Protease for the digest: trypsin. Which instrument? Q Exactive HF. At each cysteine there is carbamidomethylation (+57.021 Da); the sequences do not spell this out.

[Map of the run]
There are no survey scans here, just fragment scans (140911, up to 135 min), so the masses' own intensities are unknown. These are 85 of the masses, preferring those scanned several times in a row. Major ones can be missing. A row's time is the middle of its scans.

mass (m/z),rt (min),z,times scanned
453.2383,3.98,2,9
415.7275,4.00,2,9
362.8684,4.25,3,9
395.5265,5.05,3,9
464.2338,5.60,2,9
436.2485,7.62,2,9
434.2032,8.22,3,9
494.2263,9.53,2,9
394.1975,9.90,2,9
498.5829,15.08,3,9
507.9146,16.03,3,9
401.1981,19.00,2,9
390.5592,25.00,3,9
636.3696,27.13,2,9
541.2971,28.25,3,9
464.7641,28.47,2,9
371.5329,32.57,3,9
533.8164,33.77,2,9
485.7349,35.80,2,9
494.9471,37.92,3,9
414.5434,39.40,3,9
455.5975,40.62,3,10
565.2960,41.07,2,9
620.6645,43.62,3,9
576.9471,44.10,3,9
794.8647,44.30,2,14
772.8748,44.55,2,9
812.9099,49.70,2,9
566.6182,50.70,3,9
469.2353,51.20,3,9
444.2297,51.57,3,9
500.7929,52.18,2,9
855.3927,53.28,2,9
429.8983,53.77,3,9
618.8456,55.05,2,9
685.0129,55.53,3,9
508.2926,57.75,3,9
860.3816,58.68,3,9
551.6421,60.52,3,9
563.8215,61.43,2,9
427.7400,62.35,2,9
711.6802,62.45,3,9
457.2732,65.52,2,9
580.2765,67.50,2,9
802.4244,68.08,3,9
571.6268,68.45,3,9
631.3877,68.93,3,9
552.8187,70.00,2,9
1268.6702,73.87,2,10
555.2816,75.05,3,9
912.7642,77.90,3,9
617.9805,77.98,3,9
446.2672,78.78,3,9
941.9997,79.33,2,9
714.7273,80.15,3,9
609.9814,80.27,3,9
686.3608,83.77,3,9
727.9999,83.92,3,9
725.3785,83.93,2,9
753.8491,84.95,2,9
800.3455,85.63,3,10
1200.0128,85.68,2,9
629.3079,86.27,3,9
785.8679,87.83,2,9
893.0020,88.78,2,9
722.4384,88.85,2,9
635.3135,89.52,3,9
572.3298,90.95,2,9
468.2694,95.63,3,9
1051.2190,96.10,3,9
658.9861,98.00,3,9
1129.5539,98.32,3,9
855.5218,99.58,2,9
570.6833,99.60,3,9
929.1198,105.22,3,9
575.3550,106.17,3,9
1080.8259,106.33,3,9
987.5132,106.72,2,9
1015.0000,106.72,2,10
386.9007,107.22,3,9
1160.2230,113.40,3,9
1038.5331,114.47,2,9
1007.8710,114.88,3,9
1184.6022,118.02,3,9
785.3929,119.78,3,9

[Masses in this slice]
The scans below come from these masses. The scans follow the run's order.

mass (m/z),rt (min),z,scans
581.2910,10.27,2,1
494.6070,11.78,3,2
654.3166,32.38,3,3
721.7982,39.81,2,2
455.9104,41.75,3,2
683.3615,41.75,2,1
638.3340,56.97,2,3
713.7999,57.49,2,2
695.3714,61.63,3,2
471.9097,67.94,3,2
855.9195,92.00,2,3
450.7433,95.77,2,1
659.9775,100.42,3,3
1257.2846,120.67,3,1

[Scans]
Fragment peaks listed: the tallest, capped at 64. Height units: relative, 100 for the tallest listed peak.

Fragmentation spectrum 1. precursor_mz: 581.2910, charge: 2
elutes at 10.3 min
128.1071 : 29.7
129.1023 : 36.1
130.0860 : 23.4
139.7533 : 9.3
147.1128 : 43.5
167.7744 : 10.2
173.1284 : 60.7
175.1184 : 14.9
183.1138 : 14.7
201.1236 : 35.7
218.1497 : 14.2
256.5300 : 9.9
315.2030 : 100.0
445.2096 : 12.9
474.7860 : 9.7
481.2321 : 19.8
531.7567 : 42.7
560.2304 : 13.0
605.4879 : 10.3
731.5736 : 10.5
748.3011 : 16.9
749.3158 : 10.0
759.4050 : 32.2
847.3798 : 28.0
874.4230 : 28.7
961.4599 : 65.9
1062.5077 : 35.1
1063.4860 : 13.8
Assignment: VTSDSKNDPAK (prob. 99%)
Assignments:
128.1071 : 29.7 unassigned
129.1023 : 36.1 y1-H2O
130.0860 : 23.4 y1-NH3
139.7533 : 9.3 unassigned
147.1128 : 43.5 y1
167.7744 : 10.2 unassigned
173.1284 : 60.7 a2
175.1184 : 14.9 unassigned
183.1138 : 14.7 b2-H2O
201.1236 : 35.7 b2
218.1497 : 14.2 y2
256.5300 : 9.9 unassigned
315.2030 : 100.0 y3
445.2096 : 12.9 unassigned
474.7860 : 9.7 unassigned
481.2321 : 19.8 y9 2+
531.7567 : 42.7 y10 2+
560.2304 : 13.0 unassigned
605.4879 : 10.3 unassigned
731.5736 : 10.5 unassigned
748.3011 : 16.9 unassigned
749.3158 : 10.0 unassigned
759.4050 : 32.2 y7
847.3798 : 28.0 b8
874.4230 : 28.7 y8
961.4599 : 65.9 y9
1062.5077 : 35.1 y10
1063.4860 : 13.8 unassigned

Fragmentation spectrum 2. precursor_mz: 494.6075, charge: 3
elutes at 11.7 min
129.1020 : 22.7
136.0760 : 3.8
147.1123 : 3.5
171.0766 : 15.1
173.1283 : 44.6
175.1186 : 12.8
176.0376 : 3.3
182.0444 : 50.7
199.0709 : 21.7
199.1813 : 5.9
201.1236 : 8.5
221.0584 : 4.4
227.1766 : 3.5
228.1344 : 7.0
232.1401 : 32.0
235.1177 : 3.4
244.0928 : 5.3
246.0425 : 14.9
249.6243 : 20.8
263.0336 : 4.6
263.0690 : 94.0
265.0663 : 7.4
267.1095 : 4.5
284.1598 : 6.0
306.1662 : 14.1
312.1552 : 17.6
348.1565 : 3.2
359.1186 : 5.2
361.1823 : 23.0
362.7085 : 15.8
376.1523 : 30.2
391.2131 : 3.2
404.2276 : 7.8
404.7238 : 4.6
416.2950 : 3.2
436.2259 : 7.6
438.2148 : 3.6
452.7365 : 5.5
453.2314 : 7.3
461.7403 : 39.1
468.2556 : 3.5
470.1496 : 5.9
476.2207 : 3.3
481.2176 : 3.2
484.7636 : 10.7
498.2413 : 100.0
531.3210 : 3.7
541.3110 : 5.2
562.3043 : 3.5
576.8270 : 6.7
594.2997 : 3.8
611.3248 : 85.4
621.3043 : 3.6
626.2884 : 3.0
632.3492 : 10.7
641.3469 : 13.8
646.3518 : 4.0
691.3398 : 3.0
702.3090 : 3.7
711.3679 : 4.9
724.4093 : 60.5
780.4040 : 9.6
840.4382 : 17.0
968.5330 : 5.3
Assignment: SIEALKGHDDKIR (prob. 99%)
Assignments:
129.1020 : 22.7 unassigned
136.0760 : 3.8 unassigned
147.1123 : 3.5 unassigned
171.0766 : 15.1 unassigned
173.1283 : 44.6 a2
175.1186 : 12.8 y1
176.0376 : 3.3 unassigned
182.0444 : 50.7 unassigned
199.0709 : 21.7 unassigned
199.1813 : 5.9 unassigned
201.1236 : 8.5 b2
221.0584 : 4.4 unassigned
227.1766 : 3.5 unassigned
228.1344 : 7.0 unassigned
232.1401 : 32.0 unassigned
235.1177 : 3.4 unassigned
244.0928 : 5.3 unassigned
246.0425 : 14.9 unassigned
249.6243 : 20.8 unassigned
263.0336 : 4.6 unassigned
263.0690 : 94.0 unassigned
265.0663 : 7.4 unassigned
267.1095 : 4.5 unassigned
284.1598 : 6.0 unassigned
306.1662 : 14.1 unassigned
312.1552 : 17.6 b3-H2O
348.1565 : 3.2 unassigned
359.1186 : 5.2 unassigned
361.1823 : 23.0 unassigned
362.7085 : 15.8 unassigned
376.1523 : 30.2 unassigned
391.2131 : 3.2 unassigned
404.2276 : 7.8 unassigned
404.7238 : 4.6 unassigned
416.2950 : 3.2 y3
436.2259 : 7.6 unassigned
438.2148 : 3.6 unassigned
452.7365 : 5.5 unassigned
453.2314 : 7.3 unassigned
461.7403 : 39.1 unassigned
468.2556 : 3.5 unassigned
470.1496 : 5.9 unassigned
476.2207 : 3.3 unassigned
481.2176 : 3.2 unassigned
484.7636 : 10.7 y8 2+
498.2413 : 100.0 unassigned
531.3210 : 3.7 y4
541.3110 : 5.2 y9 2+
562.3043 : 3.5 unassigned
576.8270 : 6.7 y10 2+
594.2997 : 3.8 unassigned
611.3248 : 85.4 unassigned
621.3043 : 3.6 unassigned
626.2884 : 3.0 unassigned
632.3492 : 10.7 y11-H2O 2+
641.3469 : 13.8 y11 2+
646.3518 : 4.0 y5
691.3398 : 3.0 unassigned
702.3090 : 3.7 unassigned
711.3679 : 4.9 unassigned
724.4093 : 60.5 unassigned
780.4040 : 9.6 unassigned
840.4382 : 17.0 y7
968.5330 : 5.3 y8

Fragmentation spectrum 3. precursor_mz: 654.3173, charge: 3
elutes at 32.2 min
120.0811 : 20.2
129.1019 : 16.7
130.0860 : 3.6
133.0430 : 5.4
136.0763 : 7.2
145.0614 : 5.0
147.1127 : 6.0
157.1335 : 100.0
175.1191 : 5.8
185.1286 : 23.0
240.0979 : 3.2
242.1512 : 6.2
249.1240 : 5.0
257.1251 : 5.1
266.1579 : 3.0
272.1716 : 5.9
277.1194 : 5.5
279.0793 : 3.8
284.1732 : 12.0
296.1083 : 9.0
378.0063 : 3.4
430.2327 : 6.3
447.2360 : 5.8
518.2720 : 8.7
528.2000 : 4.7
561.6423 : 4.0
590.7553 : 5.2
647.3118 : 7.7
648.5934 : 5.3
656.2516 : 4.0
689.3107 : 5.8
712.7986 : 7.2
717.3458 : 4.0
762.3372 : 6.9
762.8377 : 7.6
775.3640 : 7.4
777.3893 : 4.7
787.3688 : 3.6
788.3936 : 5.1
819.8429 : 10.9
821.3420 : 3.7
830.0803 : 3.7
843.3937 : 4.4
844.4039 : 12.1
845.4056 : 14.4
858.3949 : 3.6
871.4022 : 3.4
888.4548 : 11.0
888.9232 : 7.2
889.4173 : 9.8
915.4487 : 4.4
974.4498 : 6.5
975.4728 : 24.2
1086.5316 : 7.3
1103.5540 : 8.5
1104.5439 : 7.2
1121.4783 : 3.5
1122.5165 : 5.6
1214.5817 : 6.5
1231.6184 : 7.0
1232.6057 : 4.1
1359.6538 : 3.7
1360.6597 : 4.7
Assignment: AIGSGSEGAQQSLQEAYHK (prob. 99%)
Assignments:
120.0811 : 20.2 unassigned
129.1019 : 16.7 y1-H2O
130.0860 : 3.6 y1-NH3
133.0430 : 5.4 unassigned
136.0763 : 7.2 imm Y
145.0614 : 5.0 GS internal
147.1127 : 6.0 y1
157.1335 : 100.0 a2
175.1191 : 5.8 unassigned
185.1286 : 23.0 b2
240.0979 : 3.2 unassigned
242.1512 : 6.2 b3
249.1240 : 5.0 unassigned
257.1251 : 5.1 QQ internal
266.1579 : 3.0 unassigned
272.1716 : 5.9 unassigned
277.1194 : 5.5 unassigned
279.0793 : 3.8 unassigned
284.1732 : 12.0 y2
296.1083 : 9.0 unassigned
378.0063 : 3.4 unassigned
430.2327 : 6.3 unassigned
447.2360 : 5.8 y3
518.2720 : 8.7 y4
528.2000 : 4.7 unassigned
561.6423 : 4.0 unassigned
590.7553 : 5.2 unassigned
647.3118 : 7.7 y5
648.5934 : 5.3 unassigned
656.2516 : 4.0 unassigned
689.3107 : 5.8 unassigned
712.7986 : 7.2 unassigned
717.3458 : 4.0 unassigned
762.3372 : 6.9 unassigned
762.8377 : 7.6 unassigned
775.3640 : 7.4 y6
777.3893 : 4.7 unassigned
787.3688 : 3.6 unassigned
788.3936 : 5.1 unassigned
819.8429 : 10.9 unassigned
821.3420 : 3.7 unassigned
830.0803 : 3.7 unassigned
843.3937 : 4.4 unassigned
844.4039 : 12.1 unassigned
845.4056 : 14.4 unassigned
858.3949 : 3.6 b10
871.4022 : 3.4 unassigned
888.4548 : 11.0 y7
888.9232 : 7.2 y17 2+
889.4173 : 9.8 y17 2+ isotope
915.4487 : 4.4 unassigned
974.4498 : 6.5 unassigned
975.4728 : 24.2 y8
1086.5316 : 7.3 y9-NH3
1103.5540 : 8.5 y9
1104.5439 : 7.2 unassigned
1121.4783 : 3.5 unassigned
1122.5165 : 5.6 unassigned
1214.5817 : 6.5 y10-NH3
1231.6184 : 7.0 y10
1232.6057 : 4.1 unassigned
1359.6538 : 3.7 y12
1360.6597 : 4.7 y12 isotope

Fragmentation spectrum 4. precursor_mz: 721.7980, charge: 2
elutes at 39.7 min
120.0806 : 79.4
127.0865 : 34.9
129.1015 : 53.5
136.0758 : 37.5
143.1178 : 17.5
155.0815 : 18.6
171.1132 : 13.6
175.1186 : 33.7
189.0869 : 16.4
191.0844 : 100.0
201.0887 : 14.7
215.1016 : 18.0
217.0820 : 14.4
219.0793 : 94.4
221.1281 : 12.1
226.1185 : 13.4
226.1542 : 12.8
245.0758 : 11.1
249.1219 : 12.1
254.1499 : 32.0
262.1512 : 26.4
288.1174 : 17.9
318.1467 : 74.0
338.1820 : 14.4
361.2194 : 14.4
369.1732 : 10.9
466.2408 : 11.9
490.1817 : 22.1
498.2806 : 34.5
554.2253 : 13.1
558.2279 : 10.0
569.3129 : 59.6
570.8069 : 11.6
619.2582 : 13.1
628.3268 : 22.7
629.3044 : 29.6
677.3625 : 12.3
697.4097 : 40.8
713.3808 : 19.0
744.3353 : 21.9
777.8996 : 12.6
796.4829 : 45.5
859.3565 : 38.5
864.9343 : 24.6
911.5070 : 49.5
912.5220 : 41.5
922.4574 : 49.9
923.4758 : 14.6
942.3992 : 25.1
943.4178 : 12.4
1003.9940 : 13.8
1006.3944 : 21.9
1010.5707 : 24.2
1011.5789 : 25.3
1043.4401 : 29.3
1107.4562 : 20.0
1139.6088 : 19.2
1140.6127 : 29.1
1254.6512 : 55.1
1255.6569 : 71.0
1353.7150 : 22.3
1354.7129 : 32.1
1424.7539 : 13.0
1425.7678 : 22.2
Assignment: STFTM[Oxidation]DDYQYR (prob. 99%)
Assignments:
120.0806 : 79.4 imm F
127.0865 : 34.9 unassigned
129.1015 : 53.5 unassigned
136.0758 : 37.5 imm Y
143.1178 : 17.5 unassigned
155.0815 : 18.6 unassigned
171.1132 : 13.6 unassigned
175.1186 : 33.7 y1
189.0869 : 16.4 b2
191.0844 : 100.0 unassigned
201.0887 : 14.7 unassigned
215.1016 : 18.0 unassigned
217.0820 : 14.4 unassigned
219.0793 : 94.4 unassigned
221.1281 : 12.1 unassigned
226.1185 : 13.4 unassigned
226.1542 : 12.8 unassigned
245.0758 : 11.1 unassigned
249.1219 : 12.1 unassigned
254.1499 : 32.0 unassigned
262.1512 : 26.4 unassigned
288.1174 : 17.9 unassigned
318.1467 : 74.0 b3-H2O
338.1820 : 14.4 y2
361.2194 : 14.4 unassigned
369.1732 : 10.9 unassigned
466.2408 : 11.9 y3
490.1817 : 22.1 unassigned
498.2806 : 34.5 unassigned
554.2253 : 13.1 y8 2+
558.2279 : 10.0 unassigned
569.3129 : 59.6 unassigned
570.8069 : 11.6 unassigned
619.2582 : 13.1 unassigned
628.3268 : 22.7 unassigned
629.3044 : 29.6 y4
677.3625 : 12.3 unassigned
697.4097 : 40.8 unassigned
713.3808 : 19.0 unassigned
744.3353 : 21.9 y5
777.8996 : 12.6 unassigned
796.4829 : 45.5 unassigned
859.3565 : 38.5 y6
864.9343 : 24.6 unassigned
911.5070 : 49.5 unassigned
912.5220 : 41.5 unassigned
922.4574 : 49.9 unassigned
923.4758 : 14.6 unassigned
942.3992 : 25.1 y7-CH4SO
943.4178 : 12.4 unassigned
1003.9940 : 13.8 unassigned
1006.3944 : 21.9 y7
1010.5707 : 24.2 unassigned
1011.5789 : 25.3 unassigned
1043.4401 : 29.3 y8-CH4SO
1107.4562 : 20.0 unassigned
1139.6088 : 19.2 unassigned
1140.6127 : 29.1 unassigned
1254.6512 : 55.1 unassigned
1255.6569 : 71.0 unassigned
1353.7150 : 22.3 unassigned
1354.7129 : 32.1 unassigned
1424.7539 : 13.0 unassigned
1425.7678 : 22.2 unassigned

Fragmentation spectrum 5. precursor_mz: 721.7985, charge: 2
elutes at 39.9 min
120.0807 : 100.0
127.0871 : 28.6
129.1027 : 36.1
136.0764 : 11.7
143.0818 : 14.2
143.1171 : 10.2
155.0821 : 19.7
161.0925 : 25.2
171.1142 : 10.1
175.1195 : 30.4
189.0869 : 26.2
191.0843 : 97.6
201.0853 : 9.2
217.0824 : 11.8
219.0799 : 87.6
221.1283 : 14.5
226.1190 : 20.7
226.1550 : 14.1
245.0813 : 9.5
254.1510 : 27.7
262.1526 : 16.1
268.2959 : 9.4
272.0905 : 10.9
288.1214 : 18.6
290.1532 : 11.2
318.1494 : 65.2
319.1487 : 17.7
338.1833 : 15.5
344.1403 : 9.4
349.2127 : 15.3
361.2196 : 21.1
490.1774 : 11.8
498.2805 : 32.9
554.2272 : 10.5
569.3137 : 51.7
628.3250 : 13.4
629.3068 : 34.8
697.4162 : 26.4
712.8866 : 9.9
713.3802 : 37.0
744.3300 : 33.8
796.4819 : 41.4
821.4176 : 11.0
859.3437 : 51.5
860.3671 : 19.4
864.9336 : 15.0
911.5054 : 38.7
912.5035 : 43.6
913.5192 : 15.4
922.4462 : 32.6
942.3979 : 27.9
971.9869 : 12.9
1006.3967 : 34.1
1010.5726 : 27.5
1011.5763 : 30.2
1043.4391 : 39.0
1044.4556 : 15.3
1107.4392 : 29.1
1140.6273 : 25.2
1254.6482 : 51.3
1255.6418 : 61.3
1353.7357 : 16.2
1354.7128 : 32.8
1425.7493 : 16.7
Same precursor as scan 4 and at about the same time. Recurring here: that scan's b2, y1, y2, y4, y5, y7 and y8 2+.
Assignment: STFTM[Oxidation]DDYQYR (prob. 99%)
Assignments:
120.0807 : 100.0 imm F
127.0871 : 28.6 unassigned
129.1027 : 36.1 unassigned
136.0764 : 11.7 imm Y
143.0818 : 14.2 unassigned
143.1171 : 10.2 unassigned
155.0821 : 19.7 unassigned
161.0925 : 25.2 a2
171.1142 : 10.1 unassigned
175.1195 : 30.4 y1
189.0869 : 26.2 b2
191.0843 : 97.6 unassigned
201.0853 : 9.2 unassigned
217.0824 : 11.8 unassigned
219.0799 : 87.6 unassigned
221.1283 : 14.5 unassigned
226.1190 : 20.7 unassigned
226.1550 : 14.1 unassigned
245.0813 : 9.5 unassigned
254.1510 : 27.7 unassigned
262.1526 : 16.1 unassigned
268.2959 : 9.4 unassigned
272.0905 : 10.9 unassigned
288.1214 : 18.6 unassigned
290.1532 : 11.2 unassigned
318.1494 : 65.2 b3-H2O
319.1487 : 17.7 unassigned
338.1833 : 15.5 y2
344.1403 : 9.4 unassigned
349.2127 : 15.3 unassigned
361.2196 : 21.1 unassigned
490.1774 : 11.8 unassigned
498.2805 : 32.9 unassigned
554.2272 : 10.5 y8 2+
569.3137 : 51.7 unassigned
628.3250 : 13.4 unassigned
629.3068 : 34.8 y4
697.4162 : 26.4 unassigned
712.8866 : 9.9 unassigned
713.3802 : 37.0 unassigned
744.3300 : 33.8 y5
796.4819 : 41.4 unassigned
821.4176 : 11.0 unassigned
859.3437 : 51.5 unassigned
860.3671 : 19.4 unassigned
864.9336 : 15.0 unassigned
911.5054 : 38.7 unassigned
912.5035 : 43.6 unassigned
913.5192 : 15.4 unassigned
922.4462 : 32.6 unassigned
942.3979 : 27.9 y7-CH4SO
971.9869 : 12.9 unassigned
1006.3967 : 34.1 y7
1010.5726 : 27.5 unassigned
1011.5763 : 30.2 unassigned
1043.4391 : 39.0 y8-CH4SO
1044.4556 : 15.3 unassigned
1107.4392 : 29.1 y8
1140.6273 : 25.2 unassigned
1254.6482 : 51.3 unassigned
1255.6418 : 61.3 unassigned
1353.7357 : 16.2 unassigned
1354.7128 : 32.8 unassigned
1425.7493 : 16.7 unassigned

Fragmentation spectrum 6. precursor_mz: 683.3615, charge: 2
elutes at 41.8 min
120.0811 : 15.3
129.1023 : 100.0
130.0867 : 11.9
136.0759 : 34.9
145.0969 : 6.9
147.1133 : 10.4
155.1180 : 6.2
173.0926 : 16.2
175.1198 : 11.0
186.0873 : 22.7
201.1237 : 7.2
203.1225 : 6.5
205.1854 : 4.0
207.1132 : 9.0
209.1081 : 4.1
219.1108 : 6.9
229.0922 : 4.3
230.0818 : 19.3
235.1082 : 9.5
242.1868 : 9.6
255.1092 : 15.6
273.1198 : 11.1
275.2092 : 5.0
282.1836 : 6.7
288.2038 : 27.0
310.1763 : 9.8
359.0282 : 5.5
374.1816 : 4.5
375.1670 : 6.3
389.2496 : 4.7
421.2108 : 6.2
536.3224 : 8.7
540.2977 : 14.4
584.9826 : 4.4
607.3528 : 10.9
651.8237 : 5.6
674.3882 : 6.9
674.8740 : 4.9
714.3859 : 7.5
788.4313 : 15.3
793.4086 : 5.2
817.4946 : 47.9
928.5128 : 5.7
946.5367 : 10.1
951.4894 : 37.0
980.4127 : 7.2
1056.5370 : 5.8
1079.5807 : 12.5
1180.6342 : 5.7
Assignment: ANSFEPIAFNKK (prob. 99%)
Assignments:
120.0811 : 15.3 imm F
129.1023 : 100.0 y1-H2O
130.0867 : 11.9 y1-NH3
136.0759 : 34.9 unassigned
145.0969 : 6.9 unassigned
147.1133 : 10.4 y1
155.1180 : 6.2 unassigned
173.0926 : 16.2 unassigned
175.1198 : 11.0 unassigned
186.0873 : 22.7 b2
201.1237 : 7.2 unassigned
203.1225 : 6.5 unassigned
205.1854 : 4.0 unassigned
207.1132 : 9.0 unassigned
209.1081 : 4.1 unassigned
219.1108 : 6.9 unassigned
229.0922 : 4.3 unassigned
230.0818 : 19.3 unassigned
235.1082 : 9.5 unassigned
242.1868 : 9.6 unassigned
255.1092 : 15.6 b3-H2O
273.1198 : 11.1 b3
275.2092 : 5.0 y2
282.1836 : 6.7 PIA internal
288.2038 : 27.0 unassigned
310.1763 : 9.8 unassigned
359.0282 : 5.5 unassigned
374.1816 : 4.5 unassigned
375.1670 : 6.3 unassigned
389.2496 : 4.7 y3
421.2108 : 6.2 unassigned
536.3224 : 8.7 y4
540.2977 : 14.4 unassigned
584.9826 : 4.4 unassigned
607.3528 : 10.9 y5
651.8237 : 5.6 unassigned
674.3882 : 6.9 unassigned
674.8740 : 4.9 unassigned
714.3859 : 7.5 unassigned
788.4313 : 15.3 unassigned
793.4086 : 5.2 unassigned
817.4946 : 47.9 y7
928.5128 : 5.7 y8-H2O
946.5367 : 10.1 y8
951.4894 : 37.0 unassigned
980.4127 : 7.2 unassigned
1056.5370 : 5.8 unassigned
1079.5807 : 12.5 unassigned
1180.6342 : 5.7 y10
Likely interfering peptide: TAIKYNTGIDLR/2 at m/z 682.88, with b2 173.09, y1 175.12, y2 288.20, y6 674.39, y7 788.43, y8 951.49, y9 1079.58

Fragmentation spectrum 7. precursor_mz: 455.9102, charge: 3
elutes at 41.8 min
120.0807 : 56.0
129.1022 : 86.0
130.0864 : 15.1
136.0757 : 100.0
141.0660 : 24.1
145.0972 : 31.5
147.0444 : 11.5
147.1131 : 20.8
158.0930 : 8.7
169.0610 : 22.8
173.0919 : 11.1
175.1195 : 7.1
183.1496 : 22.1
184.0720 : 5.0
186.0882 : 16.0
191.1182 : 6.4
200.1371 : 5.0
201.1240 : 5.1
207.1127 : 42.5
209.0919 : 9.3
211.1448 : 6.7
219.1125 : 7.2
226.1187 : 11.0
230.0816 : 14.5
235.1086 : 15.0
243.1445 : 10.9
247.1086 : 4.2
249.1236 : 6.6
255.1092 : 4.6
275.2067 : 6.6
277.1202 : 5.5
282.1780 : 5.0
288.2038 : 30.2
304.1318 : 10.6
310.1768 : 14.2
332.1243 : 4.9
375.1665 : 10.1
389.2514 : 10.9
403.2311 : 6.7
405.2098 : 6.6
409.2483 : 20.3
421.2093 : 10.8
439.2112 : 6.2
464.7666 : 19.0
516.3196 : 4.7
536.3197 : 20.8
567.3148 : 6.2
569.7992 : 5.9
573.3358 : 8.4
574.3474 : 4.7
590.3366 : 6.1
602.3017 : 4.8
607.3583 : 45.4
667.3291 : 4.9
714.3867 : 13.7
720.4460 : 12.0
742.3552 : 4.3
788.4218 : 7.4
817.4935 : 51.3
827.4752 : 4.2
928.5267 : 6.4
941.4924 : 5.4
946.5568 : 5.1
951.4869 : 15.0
Same neutral mass as scan 6, at another charge and at about the same time. Recurring here: scan 6's b2, y1, y2, y3, y4, y5 and y7.
Assignment: ANSFEPIAFNKK (prob. 99%)
Assignments:
120.0807 : 56.0 imm F
129.1022 : 86.0 y1-H2O
130.0864 : 15.1 y1-NH3
136.0757 : 100.0 unassigned
141.0660 : 24.1 unassigned
145.0972 : 31.5 unassigned
147.0444 : 11.5 unassigned
147.1131 : 20.8 y1
158.0930 : 8.7 a2
169.0610 : 22.8 b2-NH3
173.0919 : 11.1 unassigned
175.1195 : 7.1 unassigned
183.1496 : 22.1 unassigned
184.0720 : 5.0 unassigned
186.0882 : 16.0 b2
191.1182 : 6.4 unassigned
200.1371 : 5.0 unassigned
201.1240 : 5.1 unassigned
207.1127 : 42.5 unassigned
209.0919 : 9.3 unassigned
211.1448 : 6.7 unassigned
219.1125 : 7.2 unassigned
226.1187 : 11.0 unassigned
230.0816 : 14.5 unassigned
235.1086 : 15.0 unassigned
243.1445 : 10.9 unassigned
247.1086 : 4.2 unassigned
249.1236 : 6.6 unassigned
255.1092 : 4.6 b3-H2O
275.2067 : 6.6 y2
277.1202 : 5.5 unassigned
282.1780 : 5.0 unassigned
288.2038 : 30.2 unassigned
304.1318 : 10.6 unassigned
310.1768 : 14.2 unassigned
332.1243 : 4.9 unassigned
375.1665 : 10.1 unassigned
389.2514 : 10.9 y3
403.2311 : 6.7 unassigned
405.2098 : 6.6 unassigned
409.2483 : 20.3 y7 2+
421.2093 : 10.8 unassigned
439.2112 : 6.2 unassigned
464.7666 : 19.0 y8-H2O 2+
516.3196 : 4.7 unassigned
536.3197 : 20.8 y4
567.3148 : 6.2 unassigned
569.7992 : 5.9 unassigned
573.3358 : 8.4 unassigned
574.3474 : 4.7 unassigned
590.3366 : 6.1 y5-NH3
602.3017 : 4.8 unassigned
607.3583 : 45.4 y5
667.3291 : 4.9 unassigned
714.3867 : 13.7 unassigned
720.4460 : 12.0 y6
742.3552 : 4.3 unassigned
788.4218 : 7.4 unassigned
817.4935 : 51.3 y7
827.4752 : 4.2 unassigned
928.5267 : 6.4 y8-H2O
941.4924 : 5.4 unassigned
946.5568 : 5.1 unassigned
951.4869 : 15.0 unassigned

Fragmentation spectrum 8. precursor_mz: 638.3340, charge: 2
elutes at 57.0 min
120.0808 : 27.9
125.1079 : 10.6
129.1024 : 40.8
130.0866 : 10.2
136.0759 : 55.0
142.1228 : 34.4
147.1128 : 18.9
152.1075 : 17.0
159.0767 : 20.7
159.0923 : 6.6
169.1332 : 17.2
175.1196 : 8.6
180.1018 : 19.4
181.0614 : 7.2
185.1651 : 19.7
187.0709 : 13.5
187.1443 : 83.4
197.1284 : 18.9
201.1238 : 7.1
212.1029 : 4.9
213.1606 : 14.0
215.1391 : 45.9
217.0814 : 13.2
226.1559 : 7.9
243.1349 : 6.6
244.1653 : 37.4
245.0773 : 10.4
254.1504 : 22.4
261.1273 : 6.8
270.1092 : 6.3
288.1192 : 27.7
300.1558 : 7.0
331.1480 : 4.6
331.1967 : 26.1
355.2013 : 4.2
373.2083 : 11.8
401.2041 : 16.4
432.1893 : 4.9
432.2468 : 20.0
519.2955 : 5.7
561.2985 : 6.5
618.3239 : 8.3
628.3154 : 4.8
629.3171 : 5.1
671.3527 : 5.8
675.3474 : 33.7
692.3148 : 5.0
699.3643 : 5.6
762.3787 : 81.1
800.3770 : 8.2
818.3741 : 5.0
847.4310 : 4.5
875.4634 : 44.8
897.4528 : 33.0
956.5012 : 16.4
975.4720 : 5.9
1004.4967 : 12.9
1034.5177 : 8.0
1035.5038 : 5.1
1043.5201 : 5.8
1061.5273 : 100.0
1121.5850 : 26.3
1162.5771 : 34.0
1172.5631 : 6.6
Assignment: LTGELSGWTSPK (prob. 99%)
Assignments:
120.0808 : 27.9 unassigned
125.1079 : 10.6 unassigned
129.1024 : 40.8 y1-H2O
130.0866 : 10.2 y1-NH3
136.0759 : 55.0 unassigned
142.1228 : 34.4 unassigned
147.1128 : 18.9 y1
152.1075 : 17.0 unassigned
159.0767 : 20.7 TG internal
159.0923 : 6.6 imm W
169.1332 : 17.2 unassigned
175.1196 : 8.6 unassigned
180.1018 : 19.4 unassigned
181.0614 : 7.2 unassigned
185.1651 : 19.7 unassigned
187.0709 : 13.5 GE internal
187.1443 : 83.4 a2
197.1284 : 18.9 b2-H2O
201.1238 : 7.1 LS internal
212.1029 : 4.9 unassigned
213.1606 : 14.0 unassigned
215.1391 : 45.9 b2
217.0814 : 13.2 unassigned
226.1559 : 7.9 y2-H2O
243.1349 : 6.6 EL internal
244.1653 : 37.4 y2
245.0773 : 10.4 unassigned
254.1504 : 22.4 b3-H2O
261.1273 : 6.8 unassigned
270.1092 : 6.3 TGE-H2O internal
288.1192 : 27.7 TGE internal
300.1558 : 7.0 GEL internal
331.1480 : 4.6 unassigned
331.1967 : 26.1 y3
355.2013 : 4.2 unassigned
373.2083 : 11.8 a4
401.2041 : 16.4 b4
432.1893 : 4.9 SGWT internal
432.2468 : 20.0 y4
519.2955 : 5.7 unassigned
561.2985 : 6.5 unassigned
618.3239 : 8.3 y5
628.3154 : 4.8 unassigned
629.3171 : 5.1 unassigned
671.3527 : 5.8 unassigned
675.3474 : 33.7 y6
692.3148 : 5.0 unassigned
699.3643 : 5.6 unassigned
762.3787 : 81.1 y7
800.3770 : 8.2 unassigned
818.3741 : 5.0 unassigned
847.4310 : 4.5 unassigned
875.4634 : 44.8 y8
897.4528 : 33.0 unassigned
956.5012 : 16.4 unassigned
975.4720 : 5.9 unassigned
1004.4967 : 12.9 y9
1034.5177 : 8.0 unassigned
1035.5038 : 5.1 unassigned
1043.5201 : 5.8 y10-H2O
1061.5273 : 100.0 y10
1121.5850 : 26.3 unassigned
1162.5771 : 34.0 y11
1172.5631 : 6.6 unassigned

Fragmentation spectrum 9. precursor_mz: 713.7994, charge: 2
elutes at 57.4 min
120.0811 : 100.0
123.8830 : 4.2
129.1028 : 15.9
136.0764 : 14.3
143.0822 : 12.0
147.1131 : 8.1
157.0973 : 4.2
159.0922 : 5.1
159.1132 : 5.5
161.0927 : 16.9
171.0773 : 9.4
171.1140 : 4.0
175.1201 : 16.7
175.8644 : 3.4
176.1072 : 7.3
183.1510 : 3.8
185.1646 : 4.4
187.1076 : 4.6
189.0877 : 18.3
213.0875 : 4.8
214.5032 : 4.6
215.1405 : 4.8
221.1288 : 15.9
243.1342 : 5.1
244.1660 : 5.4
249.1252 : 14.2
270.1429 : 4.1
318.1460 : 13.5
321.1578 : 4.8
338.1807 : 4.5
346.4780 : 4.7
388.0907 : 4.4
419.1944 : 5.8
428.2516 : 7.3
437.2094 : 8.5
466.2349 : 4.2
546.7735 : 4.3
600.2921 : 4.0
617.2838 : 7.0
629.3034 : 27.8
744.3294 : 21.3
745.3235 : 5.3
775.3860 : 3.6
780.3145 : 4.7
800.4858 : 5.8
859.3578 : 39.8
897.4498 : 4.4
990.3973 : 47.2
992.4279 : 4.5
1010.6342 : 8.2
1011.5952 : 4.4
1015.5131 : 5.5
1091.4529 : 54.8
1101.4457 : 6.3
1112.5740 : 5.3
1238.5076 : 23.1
Against scan 4, the neutral mass is about 16.00 Da lighter. Recurring here: scan 4's b2, y1, y2, y3, y4, y5 and y6. Moved by the same mass: that scan's y7 to 990.40.
Assignment: STFTMDDYQYR (prob. 99%)
Assignments:
120.0811 : 100.0 imm F
123.8830 : 4.2 unassigned
129.1028 : 15.9 unassigned
136.0764 : 14.3 imm Y
143.0822 : 12.0 unassigned
147.1131 : 8.1 unassigned
157.0973 : 4.2 unassigned
159.0922 : 5.1 unassigned
159.1132 : 5.5 unassigned
161.0927 : 16.9 a2
171.0773 : 9.4 b2-H2O
171.1140 : 4.0 unassigned
175.1201 : 16.7 y1
175.8644 : 3.4 unassigned
176.1072 : 7.3 unassigned
183.1510 : 3.8 unassigned
185.1646 : 4.4 unassigned
187.1076 : 4.6 unassigned
189.0877 : 18.3 b2
213.0875 : 4.8 unassigned
214.5032 : 4.6 unassigned
215.1405 : 4.8 unassigned
221.1288 : 15.9 TF-CO internal
243.1342 : 5.1 unassigned
244.1660 : 5.4 unassigned
249.1252 : 14.2 TF internal
270.1429 : 4.1 unassigned
318.1460 : 13.5 b3-H2O
321.1578 : 4.8 y2-NH3
338.1807 : 4.5 y2
346.4780 : 4.7 unassigned
388.0907 : 4.4 unassigned
419.1944 : 5.8 b4-H2O
428.2516 : 7.3 unassigned
437.2094 : 8.5 b4
466.2349 : 4.2 y3
546.7735 : 4.3 unassigned
600.2921 : 4.0 unassigned
617.2838 : 7.0 unassigned
629.3034 : 27.8 y4
744.3294 : 21.3 y5
745.3235 : 5.3 unassigned
775.3860 : 3.6 unassigned
780.3145 : 4.7 unassigned
800.4858 : 5.8 unassigned
859.3578 : 39.8 y6
897.4498 : 4.4 unassigned
990.3973 : 47.2 y7
992.4279 : 4.5 unassigned
1010.6342 : 8.2 unassigned
1011.5952 : 4.4 unassigned
1015.5131 : 5.5 unassigned
1091.4529 : 54.8 y8
1101.4457 : 6.3 unassigned
1112.5740 : 5.3 unassigned
1238.5076 : 23.1 y9

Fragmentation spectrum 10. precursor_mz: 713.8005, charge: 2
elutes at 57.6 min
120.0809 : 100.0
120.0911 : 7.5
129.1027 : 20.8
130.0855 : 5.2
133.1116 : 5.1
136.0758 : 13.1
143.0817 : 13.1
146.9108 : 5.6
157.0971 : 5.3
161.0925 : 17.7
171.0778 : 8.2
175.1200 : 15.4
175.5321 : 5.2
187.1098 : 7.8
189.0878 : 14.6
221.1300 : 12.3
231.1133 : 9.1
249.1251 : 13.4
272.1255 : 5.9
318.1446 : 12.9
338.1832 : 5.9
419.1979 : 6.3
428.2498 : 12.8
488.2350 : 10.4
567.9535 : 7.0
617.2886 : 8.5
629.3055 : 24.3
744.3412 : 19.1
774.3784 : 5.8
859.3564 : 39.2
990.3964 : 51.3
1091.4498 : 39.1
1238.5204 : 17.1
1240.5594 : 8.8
Same precursor as scan 9 and at about the same time. The peaks in common include that scan's b2, y1, y2, y4, y6, y7, y8 and y9.
Assignment: STFTMDDYQYR (prob. 99%)
Assignments:
120.0809 : 100.0 imm F
120.0911 : 7.5 unassigned
129.1027 : 20.8 unassigned
130.0855 : 5.2 unassigned
133.1116 : 5.1 unassigned
136.0758 : 13.1 imm Y
143.0817 : 13.1 unassigned
146.9108 : 5.6 unassigned
157.0971 : 5.3 unassigned
161.0925 : 17.7 a2
171.0778 : 8.2 b2-H2O
175.1200 : 15.4 y1
175.5321 : 5.2 unassigned
187.1098 : 7.8 unassigned
189.0878 : 14.6 b2
221.1300 : 12.3 TF-CO internal
231.1133 : 9.1 TF-H2O internal
249.1251 : 13.4 TF internal
272.1255 : 5.9 unassigned
318.1446 : 12.9 b3-H2O
338.1832 : 5.9 y2
419.1979 : 6.3 b4-H2O
428.2498 : 12.8 unassigned
488.2350 : 10.4 unassigned
567.9535 : 7.0 unassigned
617.2886 : 8.5 unassigned
629.3055 : 24.3 y4
744.3412 : 19.1 unassigned
774.3784 : 5.8 unassigned
859.3564 : 39.2 y6
990.3964 : 51.3 y7
1091.4498 : 39.1 y8
1238.5204 : 17.1 y9
1240.5594 : 8.8 unassigned

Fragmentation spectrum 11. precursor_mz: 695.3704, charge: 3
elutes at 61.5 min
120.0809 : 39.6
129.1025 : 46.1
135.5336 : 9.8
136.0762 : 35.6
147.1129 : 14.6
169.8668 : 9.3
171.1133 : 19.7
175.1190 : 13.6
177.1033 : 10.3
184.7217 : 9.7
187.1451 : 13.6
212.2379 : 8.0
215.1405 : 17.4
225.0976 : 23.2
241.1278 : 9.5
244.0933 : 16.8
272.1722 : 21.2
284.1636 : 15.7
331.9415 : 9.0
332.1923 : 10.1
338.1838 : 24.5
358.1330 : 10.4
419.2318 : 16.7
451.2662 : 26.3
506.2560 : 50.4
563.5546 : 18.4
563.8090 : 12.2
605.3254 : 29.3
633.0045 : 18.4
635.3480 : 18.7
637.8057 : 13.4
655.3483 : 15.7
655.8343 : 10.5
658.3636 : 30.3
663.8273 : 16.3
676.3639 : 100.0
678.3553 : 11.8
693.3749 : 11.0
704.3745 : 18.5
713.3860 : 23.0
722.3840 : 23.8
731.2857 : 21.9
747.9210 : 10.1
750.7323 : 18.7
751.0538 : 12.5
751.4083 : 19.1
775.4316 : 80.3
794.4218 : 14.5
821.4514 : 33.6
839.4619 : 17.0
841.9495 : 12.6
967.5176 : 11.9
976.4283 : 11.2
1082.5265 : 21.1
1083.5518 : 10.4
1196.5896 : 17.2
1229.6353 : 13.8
Assignment: none found

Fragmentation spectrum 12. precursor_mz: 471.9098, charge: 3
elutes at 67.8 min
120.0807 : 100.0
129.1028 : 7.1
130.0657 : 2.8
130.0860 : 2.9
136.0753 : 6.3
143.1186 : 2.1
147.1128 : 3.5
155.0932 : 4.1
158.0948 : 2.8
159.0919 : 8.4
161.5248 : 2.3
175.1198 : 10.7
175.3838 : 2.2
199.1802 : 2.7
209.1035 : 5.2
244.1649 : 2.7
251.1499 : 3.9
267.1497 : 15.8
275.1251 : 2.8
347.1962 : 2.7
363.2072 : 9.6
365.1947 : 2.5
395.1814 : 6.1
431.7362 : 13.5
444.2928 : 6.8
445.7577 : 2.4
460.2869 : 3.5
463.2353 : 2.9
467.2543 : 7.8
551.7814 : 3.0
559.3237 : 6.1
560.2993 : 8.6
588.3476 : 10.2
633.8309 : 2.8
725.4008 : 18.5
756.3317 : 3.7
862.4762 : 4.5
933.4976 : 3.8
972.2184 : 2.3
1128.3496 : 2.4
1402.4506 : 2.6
Assignment: FFWAHHQLTAR (prob. 99%)
Assignments:
120.0807 : 100.0 imm F
129.1028 : 7.1 unassigned
130.0657 : 2.8 unassigned
130.0860 : 2.9 unassigned
136.0753 : 6.3 unassigned
143.1186 : 2.1 unassigned
147.1128 : 3.5 unassigned
155.0932 : 4.1 unassigned
158.0948 : 2.8 y1-NH3
159.0919 : 8.4 imm W
161.5248 : 2.3 unassigned
175.1198 : 10.7 y1
175.3838 : 2.2 unassigned
199.1802 : 2.7 unassigned
209.1035 : 5.2 AH internal
244.1649 : 2.7 unassigned
251.1499 : 3.9 unassigned
267.1497 : 15.8 a2
275.1251 : 2.8 HH internal
347.1962 : 2.7 unassigned
363.2072 : 9.6 y6 2+
365.1947 : 2.5 unassigned
395.1814 : 6.1 WAH internal
431.7362 : 13.5 y7 2+
444.2928 : 6.8 unassigned
445.7577 : 2.4 unassigned
460.2869 : 3.5 y4
463.2353 : 2.9 unassigned
467.2543 : 7.8 y8 2+
551.7814 : 3.0 y9-NH3 2+
559.3237 : 6.1 unassigned
560.2993 : 8.6 y9 2+
588.3476 : 10.2 y5
633.8309 : 2.8 y10 2+
725.4008 : 18.5 y6
756.3317 : 3.7 unassigned
862.4762 : 4.5 y7
933.4976 : 3.8 y8
972.2184 : 2.3 unassigned
1128.3496 : 2.4 unassigned
1402.4506 : 2.6 unassigned

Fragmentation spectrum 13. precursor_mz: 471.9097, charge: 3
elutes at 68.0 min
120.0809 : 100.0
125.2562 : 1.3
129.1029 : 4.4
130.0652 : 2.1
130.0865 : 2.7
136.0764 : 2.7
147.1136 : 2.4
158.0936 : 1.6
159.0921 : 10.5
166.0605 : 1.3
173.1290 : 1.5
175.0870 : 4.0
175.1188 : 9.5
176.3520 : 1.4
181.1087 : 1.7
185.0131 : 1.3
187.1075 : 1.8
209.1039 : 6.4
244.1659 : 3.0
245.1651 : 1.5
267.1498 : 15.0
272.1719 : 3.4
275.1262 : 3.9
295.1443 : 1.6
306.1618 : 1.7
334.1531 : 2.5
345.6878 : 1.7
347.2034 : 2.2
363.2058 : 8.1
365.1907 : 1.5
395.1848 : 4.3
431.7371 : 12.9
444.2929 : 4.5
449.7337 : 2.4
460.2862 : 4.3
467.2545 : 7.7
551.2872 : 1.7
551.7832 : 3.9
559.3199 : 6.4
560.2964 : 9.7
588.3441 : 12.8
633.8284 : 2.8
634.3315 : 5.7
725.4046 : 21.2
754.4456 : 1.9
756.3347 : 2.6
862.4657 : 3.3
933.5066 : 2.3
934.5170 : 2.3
Same precursor as scan 12 and at about the same time. The peaks in common include that scan's y6, y6 2+, y7, y7 2+, y8, y8 2+, y9 2+ and y10 2+.
Assignment: FFWAHHQLTAR (prob. 99%)
Assignments:
120.0809 : 100.0 imm F
125.2562 : 1.3 unassigned
129.1029 : 4.4 unassigned
130.0652 : 2.1 unassigned
130.0865 : 2.7 unassigned
136.0764 : 2.7 unassigned
147.1136 : 2.4 unassigned
158.0936 : 1.6 y1-NH3
159.0921 : 10.5 imm W
166.0605 : 1.3 unassigned
173.1290 : 1.5 unassigned
175.0870 : 4.0 unassigned
175.1188 : 9.5 y1
176.3520 : 1.4 unassigned
181.1087 : 1.7 AH-CO internal
185.0131 : 1.3 unassigned
187.1075 : 1.8 unassigned
209.1039 : 6.4 AH internal
244.1659 : 3.0 unassigned
245.1651 : 1.5 unassigned
267.1498 : 15.0 a2
272.1719 : 3.4 unassigned
275.1262 : 3.9 HH internal
295.1443 : 1.6 b2
306.1618 : 1.7 FW-CO internal
334.1531 : 2.5 FW internal
345.6878 : 1.7 unassigned
347.2034 : 2.2 y3
363.2058 : 8.1 y6 2+
365.1907 : 1.5 unassigned
395.1848 : 4.3 WAH internal
431.7371 : 12.9 y7 2+
444.2929 : 4.5 unassigned
449.7337 : 2.4 unassigned
460.2862 : 4.3 y4
467.2545 : 7.7 y8 2+
551.2872 : 1.7 y9-H2O 2+
551.7832 : 3.9 y9-NH3 2+
559.3199 : 6.4 unassigned
560.2964 : 9.7 y9 2+
588.3441 : 12.8 y5
633.8284 : 2.8 y10 2+
634.3315 : 5.7 unassigned
725.4046 : 21.2 y6
754.4456 : 1.9 unassigned
756.3347 : 2.6 unassigned
862.4657 : 3.3 y7
933.5066 : 2.3 y8
934.5170 : 2.3 y8 isotope

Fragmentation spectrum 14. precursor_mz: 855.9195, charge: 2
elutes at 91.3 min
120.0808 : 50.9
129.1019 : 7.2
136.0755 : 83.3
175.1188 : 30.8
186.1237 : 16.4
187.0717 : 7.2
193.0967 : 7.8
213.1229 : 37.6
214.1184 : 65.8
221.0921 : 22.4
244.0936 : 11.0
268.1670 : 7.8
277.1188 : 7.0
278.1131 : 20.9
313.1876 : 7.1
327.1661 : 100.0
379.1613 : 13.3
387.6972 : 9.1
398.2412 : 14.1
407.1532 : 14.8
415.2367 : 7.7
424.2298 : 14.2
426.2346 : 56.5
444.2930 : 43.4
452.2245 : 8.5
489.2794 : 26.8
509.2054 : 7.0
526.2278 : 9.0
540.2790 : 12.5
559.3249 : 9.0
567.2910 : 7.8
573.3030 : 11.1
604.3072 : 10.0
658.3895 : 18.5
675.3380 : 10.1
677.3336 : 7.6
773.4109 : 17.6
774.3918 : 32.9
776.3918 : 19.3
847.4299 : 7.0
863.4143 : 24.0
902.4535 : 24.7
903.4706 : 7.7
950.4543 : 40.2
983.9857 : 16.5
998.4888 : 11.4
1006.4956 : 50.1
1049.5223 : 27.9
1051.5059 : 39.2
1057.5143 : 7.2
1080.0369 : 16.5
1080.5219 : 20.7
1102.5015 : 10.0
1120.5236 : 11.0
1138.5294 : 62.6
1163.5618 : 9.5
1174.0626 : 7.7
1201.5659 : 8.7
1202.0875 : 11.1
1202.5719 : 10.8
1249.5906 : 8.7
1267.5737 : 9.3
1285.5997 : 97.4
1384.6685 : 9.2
Assignment: [Acetyl]-AVNVFSTSSTADNLSR (prob. 99%)
Assignments:
120.0808 : 50.9 imm F
129.1019 : 7.2 unassigned
136.0755 : 83.3 unassigned
175.1188 : 30.8 y1
186.1237 : 16.4 VN-CO internal
187.0717 : 7.2 AD internal
193.0967 : 7.8 unassigned
213.1229 : 37.6 b2
214.1184 : 65.8 VN internal
221.0921 : 22.4 unassigned
244.0936 : 11.0 unassigned
268.1670 : 7.8 unassigned
277.1188 : 7.0 unassigned
278.1131 : 20.9 unassigned
313.1876 : 7.1 VNV internal
327.1661 : 100.0 b3
379.1613 : 13.3 unassigned
387.6972 : 9.1 unassigned
398.2412 : 14.1 a4
407.1532 : 14.8 unassigned
415.2367 : 7.7 unassigned
424.2298 : 14.2 unassigned
426.2346 : 56.5 b4
444.2930 : 43.4 unassigned
452.2245 : 8.5 unassigned
489.2794 : 26.8 y4
509.2054 : 7.0 unassigned
526.2278 : 9.0 unassigned
540.2790 : 12.5 unassigned
559.3249 : 9.0 unassigned
567.2910 : 7.8 unassigned
573.3030 : 11.1 b5
604.3072 : 10.0 y5
658.3895 : 18.5 unassigned
675.3380 : 10.1 y6
677.3336 : 7.6 unassigned
773.4109 : 17.6 unassigned
774.3918 : 32.9 unassigned
776.3918 : 19.3 y7
847.4299 : 7.0 unassigned
863.4143 : 24.0 y8
902.4535 : 24.7 unassigned
903.4706 : 7.7 unassigned
950.4543 : 40.2 y9
983.9857 : 16.5 unassigned
998.4888 : 11.4 unassigned
1006.4956 : 50.1 unassigned
1049.5223 : 27.9 unassigned
1051.5059 : 39.2 y10
1057.5143 : 7.2 unassigned
1080.0369 : 16.5 unassigned
1080.5219 : 20.7 unassigned
1102.5015 : 10.0 unassigned
1120.5236 : 11.0 y11-H2O
1138.5294 : 62.6 y11
1163.5618 : 9.5 unassigned
1174.0626 : 7.7 unassigned
1201.5659 : 8.7 unassigned
1202.0875 : 11.1 unassigned
1202.5719 : 10.8 unassigned
1249.5906 : 8.7 unassigned
1267.5737 : 9.3 unassigned
1285.5997 : 97.4 y12
1384.6685 : 9.2 y13

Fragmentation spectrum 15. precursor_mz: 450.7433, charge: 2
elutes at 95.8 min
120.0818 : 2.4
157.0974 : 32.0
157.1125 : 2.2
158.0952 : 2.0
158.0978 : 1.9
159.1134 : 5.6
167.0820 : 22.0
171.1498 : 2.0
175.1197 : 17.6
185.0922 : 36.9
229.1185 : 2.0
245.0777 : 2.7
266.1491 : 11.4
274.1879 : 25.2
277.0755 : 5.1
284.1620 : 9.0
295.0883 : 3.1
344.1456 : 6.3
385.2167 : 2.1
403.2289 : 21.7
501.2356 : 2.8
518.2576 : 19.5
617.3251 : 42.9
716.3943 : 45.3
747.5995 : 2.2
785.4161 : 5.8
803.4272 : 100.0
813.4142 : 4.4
Assignment: PSVVDEVR (prob. 99%)
Assignments:
120.0818 : 2.4 unassigned
157.0974 : 32.0 a2
157.1125 : 2.2 unassigned
158.0952 : 2.0 y1-NH3
158.0978 : 1.9 unassigned
159.1134 : 5.6 unassigned
167.0820 : 22.0 b2-H2O
171.1498 : 2.0 unassigned
175.1197 : 17.6 y1
185.0922 : 36.9 b2
229.1185 : 2.0 EV internal
245.0777 : 2.7 DE internal
266.1491 : 11.4 b3-H2O
274.1879 : 25.2 y2
277.0755 : 5.1 unassigned
284.1620 : 9.0 b3
295.0883 : 3.1 unassigned
344.1456 : 6.3 VDE internal
385.2167 : 2.1 y3-H2O
403.2289 : 21.7 y3
501.2356 : 2.8 y4-NH3
518.2576 : 19.5 y4
617.3251 : 42.9 y5
716.3943 : 45.3 y6
747.5995 : 2.2 unassigned
785.4161 : 5.8 y7-H2O
803.4272 : 100.0 y7
813.4142 : 4.4 unassigned

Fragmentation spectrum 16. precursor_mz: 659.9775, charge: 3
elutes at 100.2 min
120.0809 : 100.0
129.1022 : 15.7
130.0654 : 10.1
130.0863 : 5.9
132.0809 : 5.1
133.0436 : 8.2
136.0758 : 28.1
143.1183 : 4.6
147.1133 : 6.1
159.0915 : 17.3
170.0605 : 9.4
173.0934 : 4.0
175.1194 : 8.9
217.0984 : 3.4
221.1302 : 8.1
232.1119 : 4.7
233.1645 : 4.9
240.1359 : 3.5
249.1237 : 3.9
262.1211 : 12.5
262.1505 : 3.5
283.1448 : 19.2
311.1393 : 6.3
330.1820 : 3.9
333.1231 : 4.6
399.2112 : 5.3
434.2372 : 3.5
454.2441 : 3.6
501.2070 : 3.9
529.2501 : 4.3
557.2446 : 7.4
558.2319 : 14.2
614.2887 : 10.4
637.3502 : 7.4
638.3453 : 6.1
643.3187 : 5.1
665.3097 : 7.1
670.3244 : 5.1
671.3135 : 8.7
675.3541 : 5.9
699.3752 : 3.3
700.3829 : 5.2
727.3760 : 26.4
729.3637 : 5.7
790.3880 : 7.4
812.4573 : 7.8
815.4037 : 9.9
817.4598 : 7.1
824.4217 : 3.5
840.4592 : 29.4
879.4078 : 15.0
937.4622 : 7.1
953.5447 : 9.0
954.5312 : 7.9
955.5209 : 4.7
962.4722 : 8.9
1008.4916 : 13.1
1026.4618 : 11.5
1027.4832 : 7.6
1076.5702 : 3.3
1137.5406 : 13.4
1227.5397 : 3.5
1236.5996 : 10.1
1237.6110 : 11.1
Assignment: FYTACVVEAFDYLHSR (prob. 99%)
Assignments:
120.0809 : 100.0 imm F
129.1022 : 15.7 unassigned
130.0654 : 10.1 unassigned
130.0863 : 5.9 unassigned
132.0809 : 5.1 unassigned
133.0436 : 8.2 imm C(cam)
136.0758 : 28.1 imm Y
143.1183 : 4.6 unassigned
147.1133 : 6.1 unassigned
159.0915 : 17.3 unassigned
170.0605 : 9.4 unassigned
173.0934 : 4.0 unassigned
175.1194 : 8.9 y1
217.0984 : 3.4 unassigned
221.1302 : 8.1 unassigned
232.1119 : 4.7 unassigned
233.1645 : 4.9 unassigned
240.1359 : 3.5 unassigned
249.1237 : 3.9 unassigned
262.1211 : 12.5 unassigned
262.1505 : 3.5 y2
283.1448 : 19.2 a2
311.1393 : 6.3 b2
330.1820 : 3.9 unassigned
333.1231 : 4.6 TAC internal
399.2112 : 5.3 y3
434.2372 : 3.5 unassigned
454.2441 : 3.6 unassigned
501.2070 : 3.9 unassigned
529.2501 : 4.3 unassigned
557.2446 : 7.4 unassigned
558.2319 : 14.2 unassigned
614.2887 : 10.4 unassigned
637.3502 : 7.4 unassigned
638.3453 : 6.1 unassigned
643.3187 : 5.1 unassigned
665.3097 : 7.1 unassigned
670.3244 : 5.1 unassigned
671.3135 : 8.7 unassigned
675.3541 : 5.9 y5
699.3752 : 3.3 unassigned
700.3829 : 5.2 unassigned
727.3760 : 26.4 unassigned
729.3637 : 5.7 unassigned
790.3880 : 7.4 y6
812.4573 : 7.8 unassigned
815.4037 : 9.9 unassigned
817.4598 : 7.1 unassigned
824.4217 : 3.5 unassigned
840.4592 : 29.4 unassigned
879.4078 : 15.0 unassigned
937.4622 : 7.1 y7
953.5447 : 9.0 unassigned
954.5312 : 7.9 unassigned
955.5209 : 4.7 unassigned
962.4722 : 8.9 unassigned
1008.4916 : 13.1 y8
1026.4618 : 11.5 unassigned
1027.4832 : 7.6 unassigned
1076.5702 : 3.3 unassigned
1137.5406 : 13.4 y9
1227.5397 : 3.5 unassigned
1236.5996 : 10.1 y10
1237.6110 : 11.1 y10 isotope

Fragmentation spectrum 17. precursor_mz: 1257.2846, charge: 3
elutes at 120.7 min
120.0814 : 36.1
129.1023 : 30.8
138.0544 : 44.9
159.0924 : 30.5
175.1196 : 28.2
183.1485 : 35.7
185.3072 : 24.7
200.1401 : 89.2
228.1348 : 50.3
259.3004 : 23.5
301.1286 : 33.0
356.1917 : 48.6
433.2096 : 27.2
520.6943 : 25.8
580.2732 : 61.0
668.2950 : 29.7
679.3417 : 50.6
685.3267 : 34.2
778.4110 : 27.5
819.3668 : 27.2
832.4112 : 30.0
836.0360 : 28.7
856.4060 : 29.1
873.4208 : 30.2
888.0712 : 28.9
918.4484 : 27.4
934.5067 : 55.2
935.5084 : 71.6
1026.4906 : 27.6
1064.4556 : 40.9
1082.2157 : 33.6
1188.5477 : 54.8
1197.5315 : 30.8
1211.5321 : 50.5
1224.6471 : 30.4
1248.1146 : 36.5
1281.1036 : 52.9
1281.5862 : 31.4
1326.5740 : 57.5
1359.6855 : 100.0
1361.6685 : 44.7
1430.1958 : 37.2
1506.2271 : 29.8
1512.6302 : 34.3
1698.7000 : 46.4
Assignment: NIQAEEMVEFSSGLKGM[Oxidation]ALNLEPDNVGVVVFGNDK picked at isotope +3 (prob. 55%); or NIQAEEM[Oxidation]VEFSSGLKGMALNLEPDNVGVVVFGNDK picked at isotope +3 (prob. 30%)
Same sequence; the site is what is uncertain.
Assignments for the leading candidate:
120.0814 : 36.1 imm F
129.1023 : 30.8 y1-H2O
138.0544 : 44.9 unassigned
159.0924 : 30.5 unassigned
175.1196 : 28.2 unassigned
183.1485 : 35.7 unassigned
185.3072 : 24.7 unassigned
200.1401 : 89.2 a2
228.1348 : 50.3 b2
259.3004 : 23.5 unassigned
301.1286 : 33.0 unassigned
356.1917 : 48.6 b3
433.2096 : 27.2 y4
520.6943 : 25.8 unassigned
580.2732 : 61.0 y5
668.2950 : 29.7 b6-NH3
679.3417 : 50.6 y6
685.3267 : 34.2 b6
778.4110 : 27.5 y7
819.3668 : 27.2 unassigned
832.4112 : 30.0 b15 2+
836.0360 : 28.7 unassigned
856.4060 : 29.1 unassigned
873.4208 : 30.2 unassigned
888.0712 : 28.9 unassigned
918.4484 : 27.4 unassigned
934.5067 : 55.2 y9
935.5084 : 71.6 y9 isotope
1026.4906 : 27.6 b19 2+
1064.4556 : 40.9 unassigned
1082.2157 : 33.6 unassigned
1188.5477 : 54.8 unassigned
1197.5315 : 30.8 unassigned
1211.5321 : 50.5 unassigned
1224.6471 : 30.4 unassigned
1248.1146 : 36.5 unassigned
1281.1036 : 52.9 unassigned
1281.5862 : 31.4 unassigned
1326.5740 : 57.5 unassigned
1359.6855 : 100.0 y13
1361.6685 : 44.7 unassigned
1430.1958 : 37.2 unassigned
1506.2271 : 29.8 unassigned
1512.6302 : 34.3 unassigned
1698.7000 : 46.4 unassigned

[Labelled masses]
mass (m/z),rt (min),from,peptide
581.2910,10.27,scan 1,VTSDSKNDPAK
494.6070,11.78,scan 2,SIEALKGHDDKIR
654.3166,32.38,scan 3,AIGSGSEGAQQSLQEAYHK
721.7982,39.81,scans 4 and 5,STFTM[Oxidation]DDYQYR
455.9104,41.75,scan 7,ANSFEPIAFNKK
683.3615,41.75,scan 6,ANSFEPIAFNKK
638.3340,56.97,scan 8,LTGELSGWTSPK
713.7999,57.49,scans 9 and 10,STFTMDDYQYR
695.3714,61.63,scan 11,unknown
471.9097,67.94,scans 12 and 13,FFWAHHQLTAR
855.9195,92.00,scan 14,[Acetyl]-AVNVFSTSSTADNLSR
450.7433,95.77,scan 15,PSVVDEVR
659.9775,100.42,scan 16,FYTACVVEAFDYLHSR
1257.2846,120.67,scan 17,NIQAEEMVEFSSGLKGM[Oxidation]ALNLEPDNVGVVVFGNDK picked at isotope +3 (site uncertain)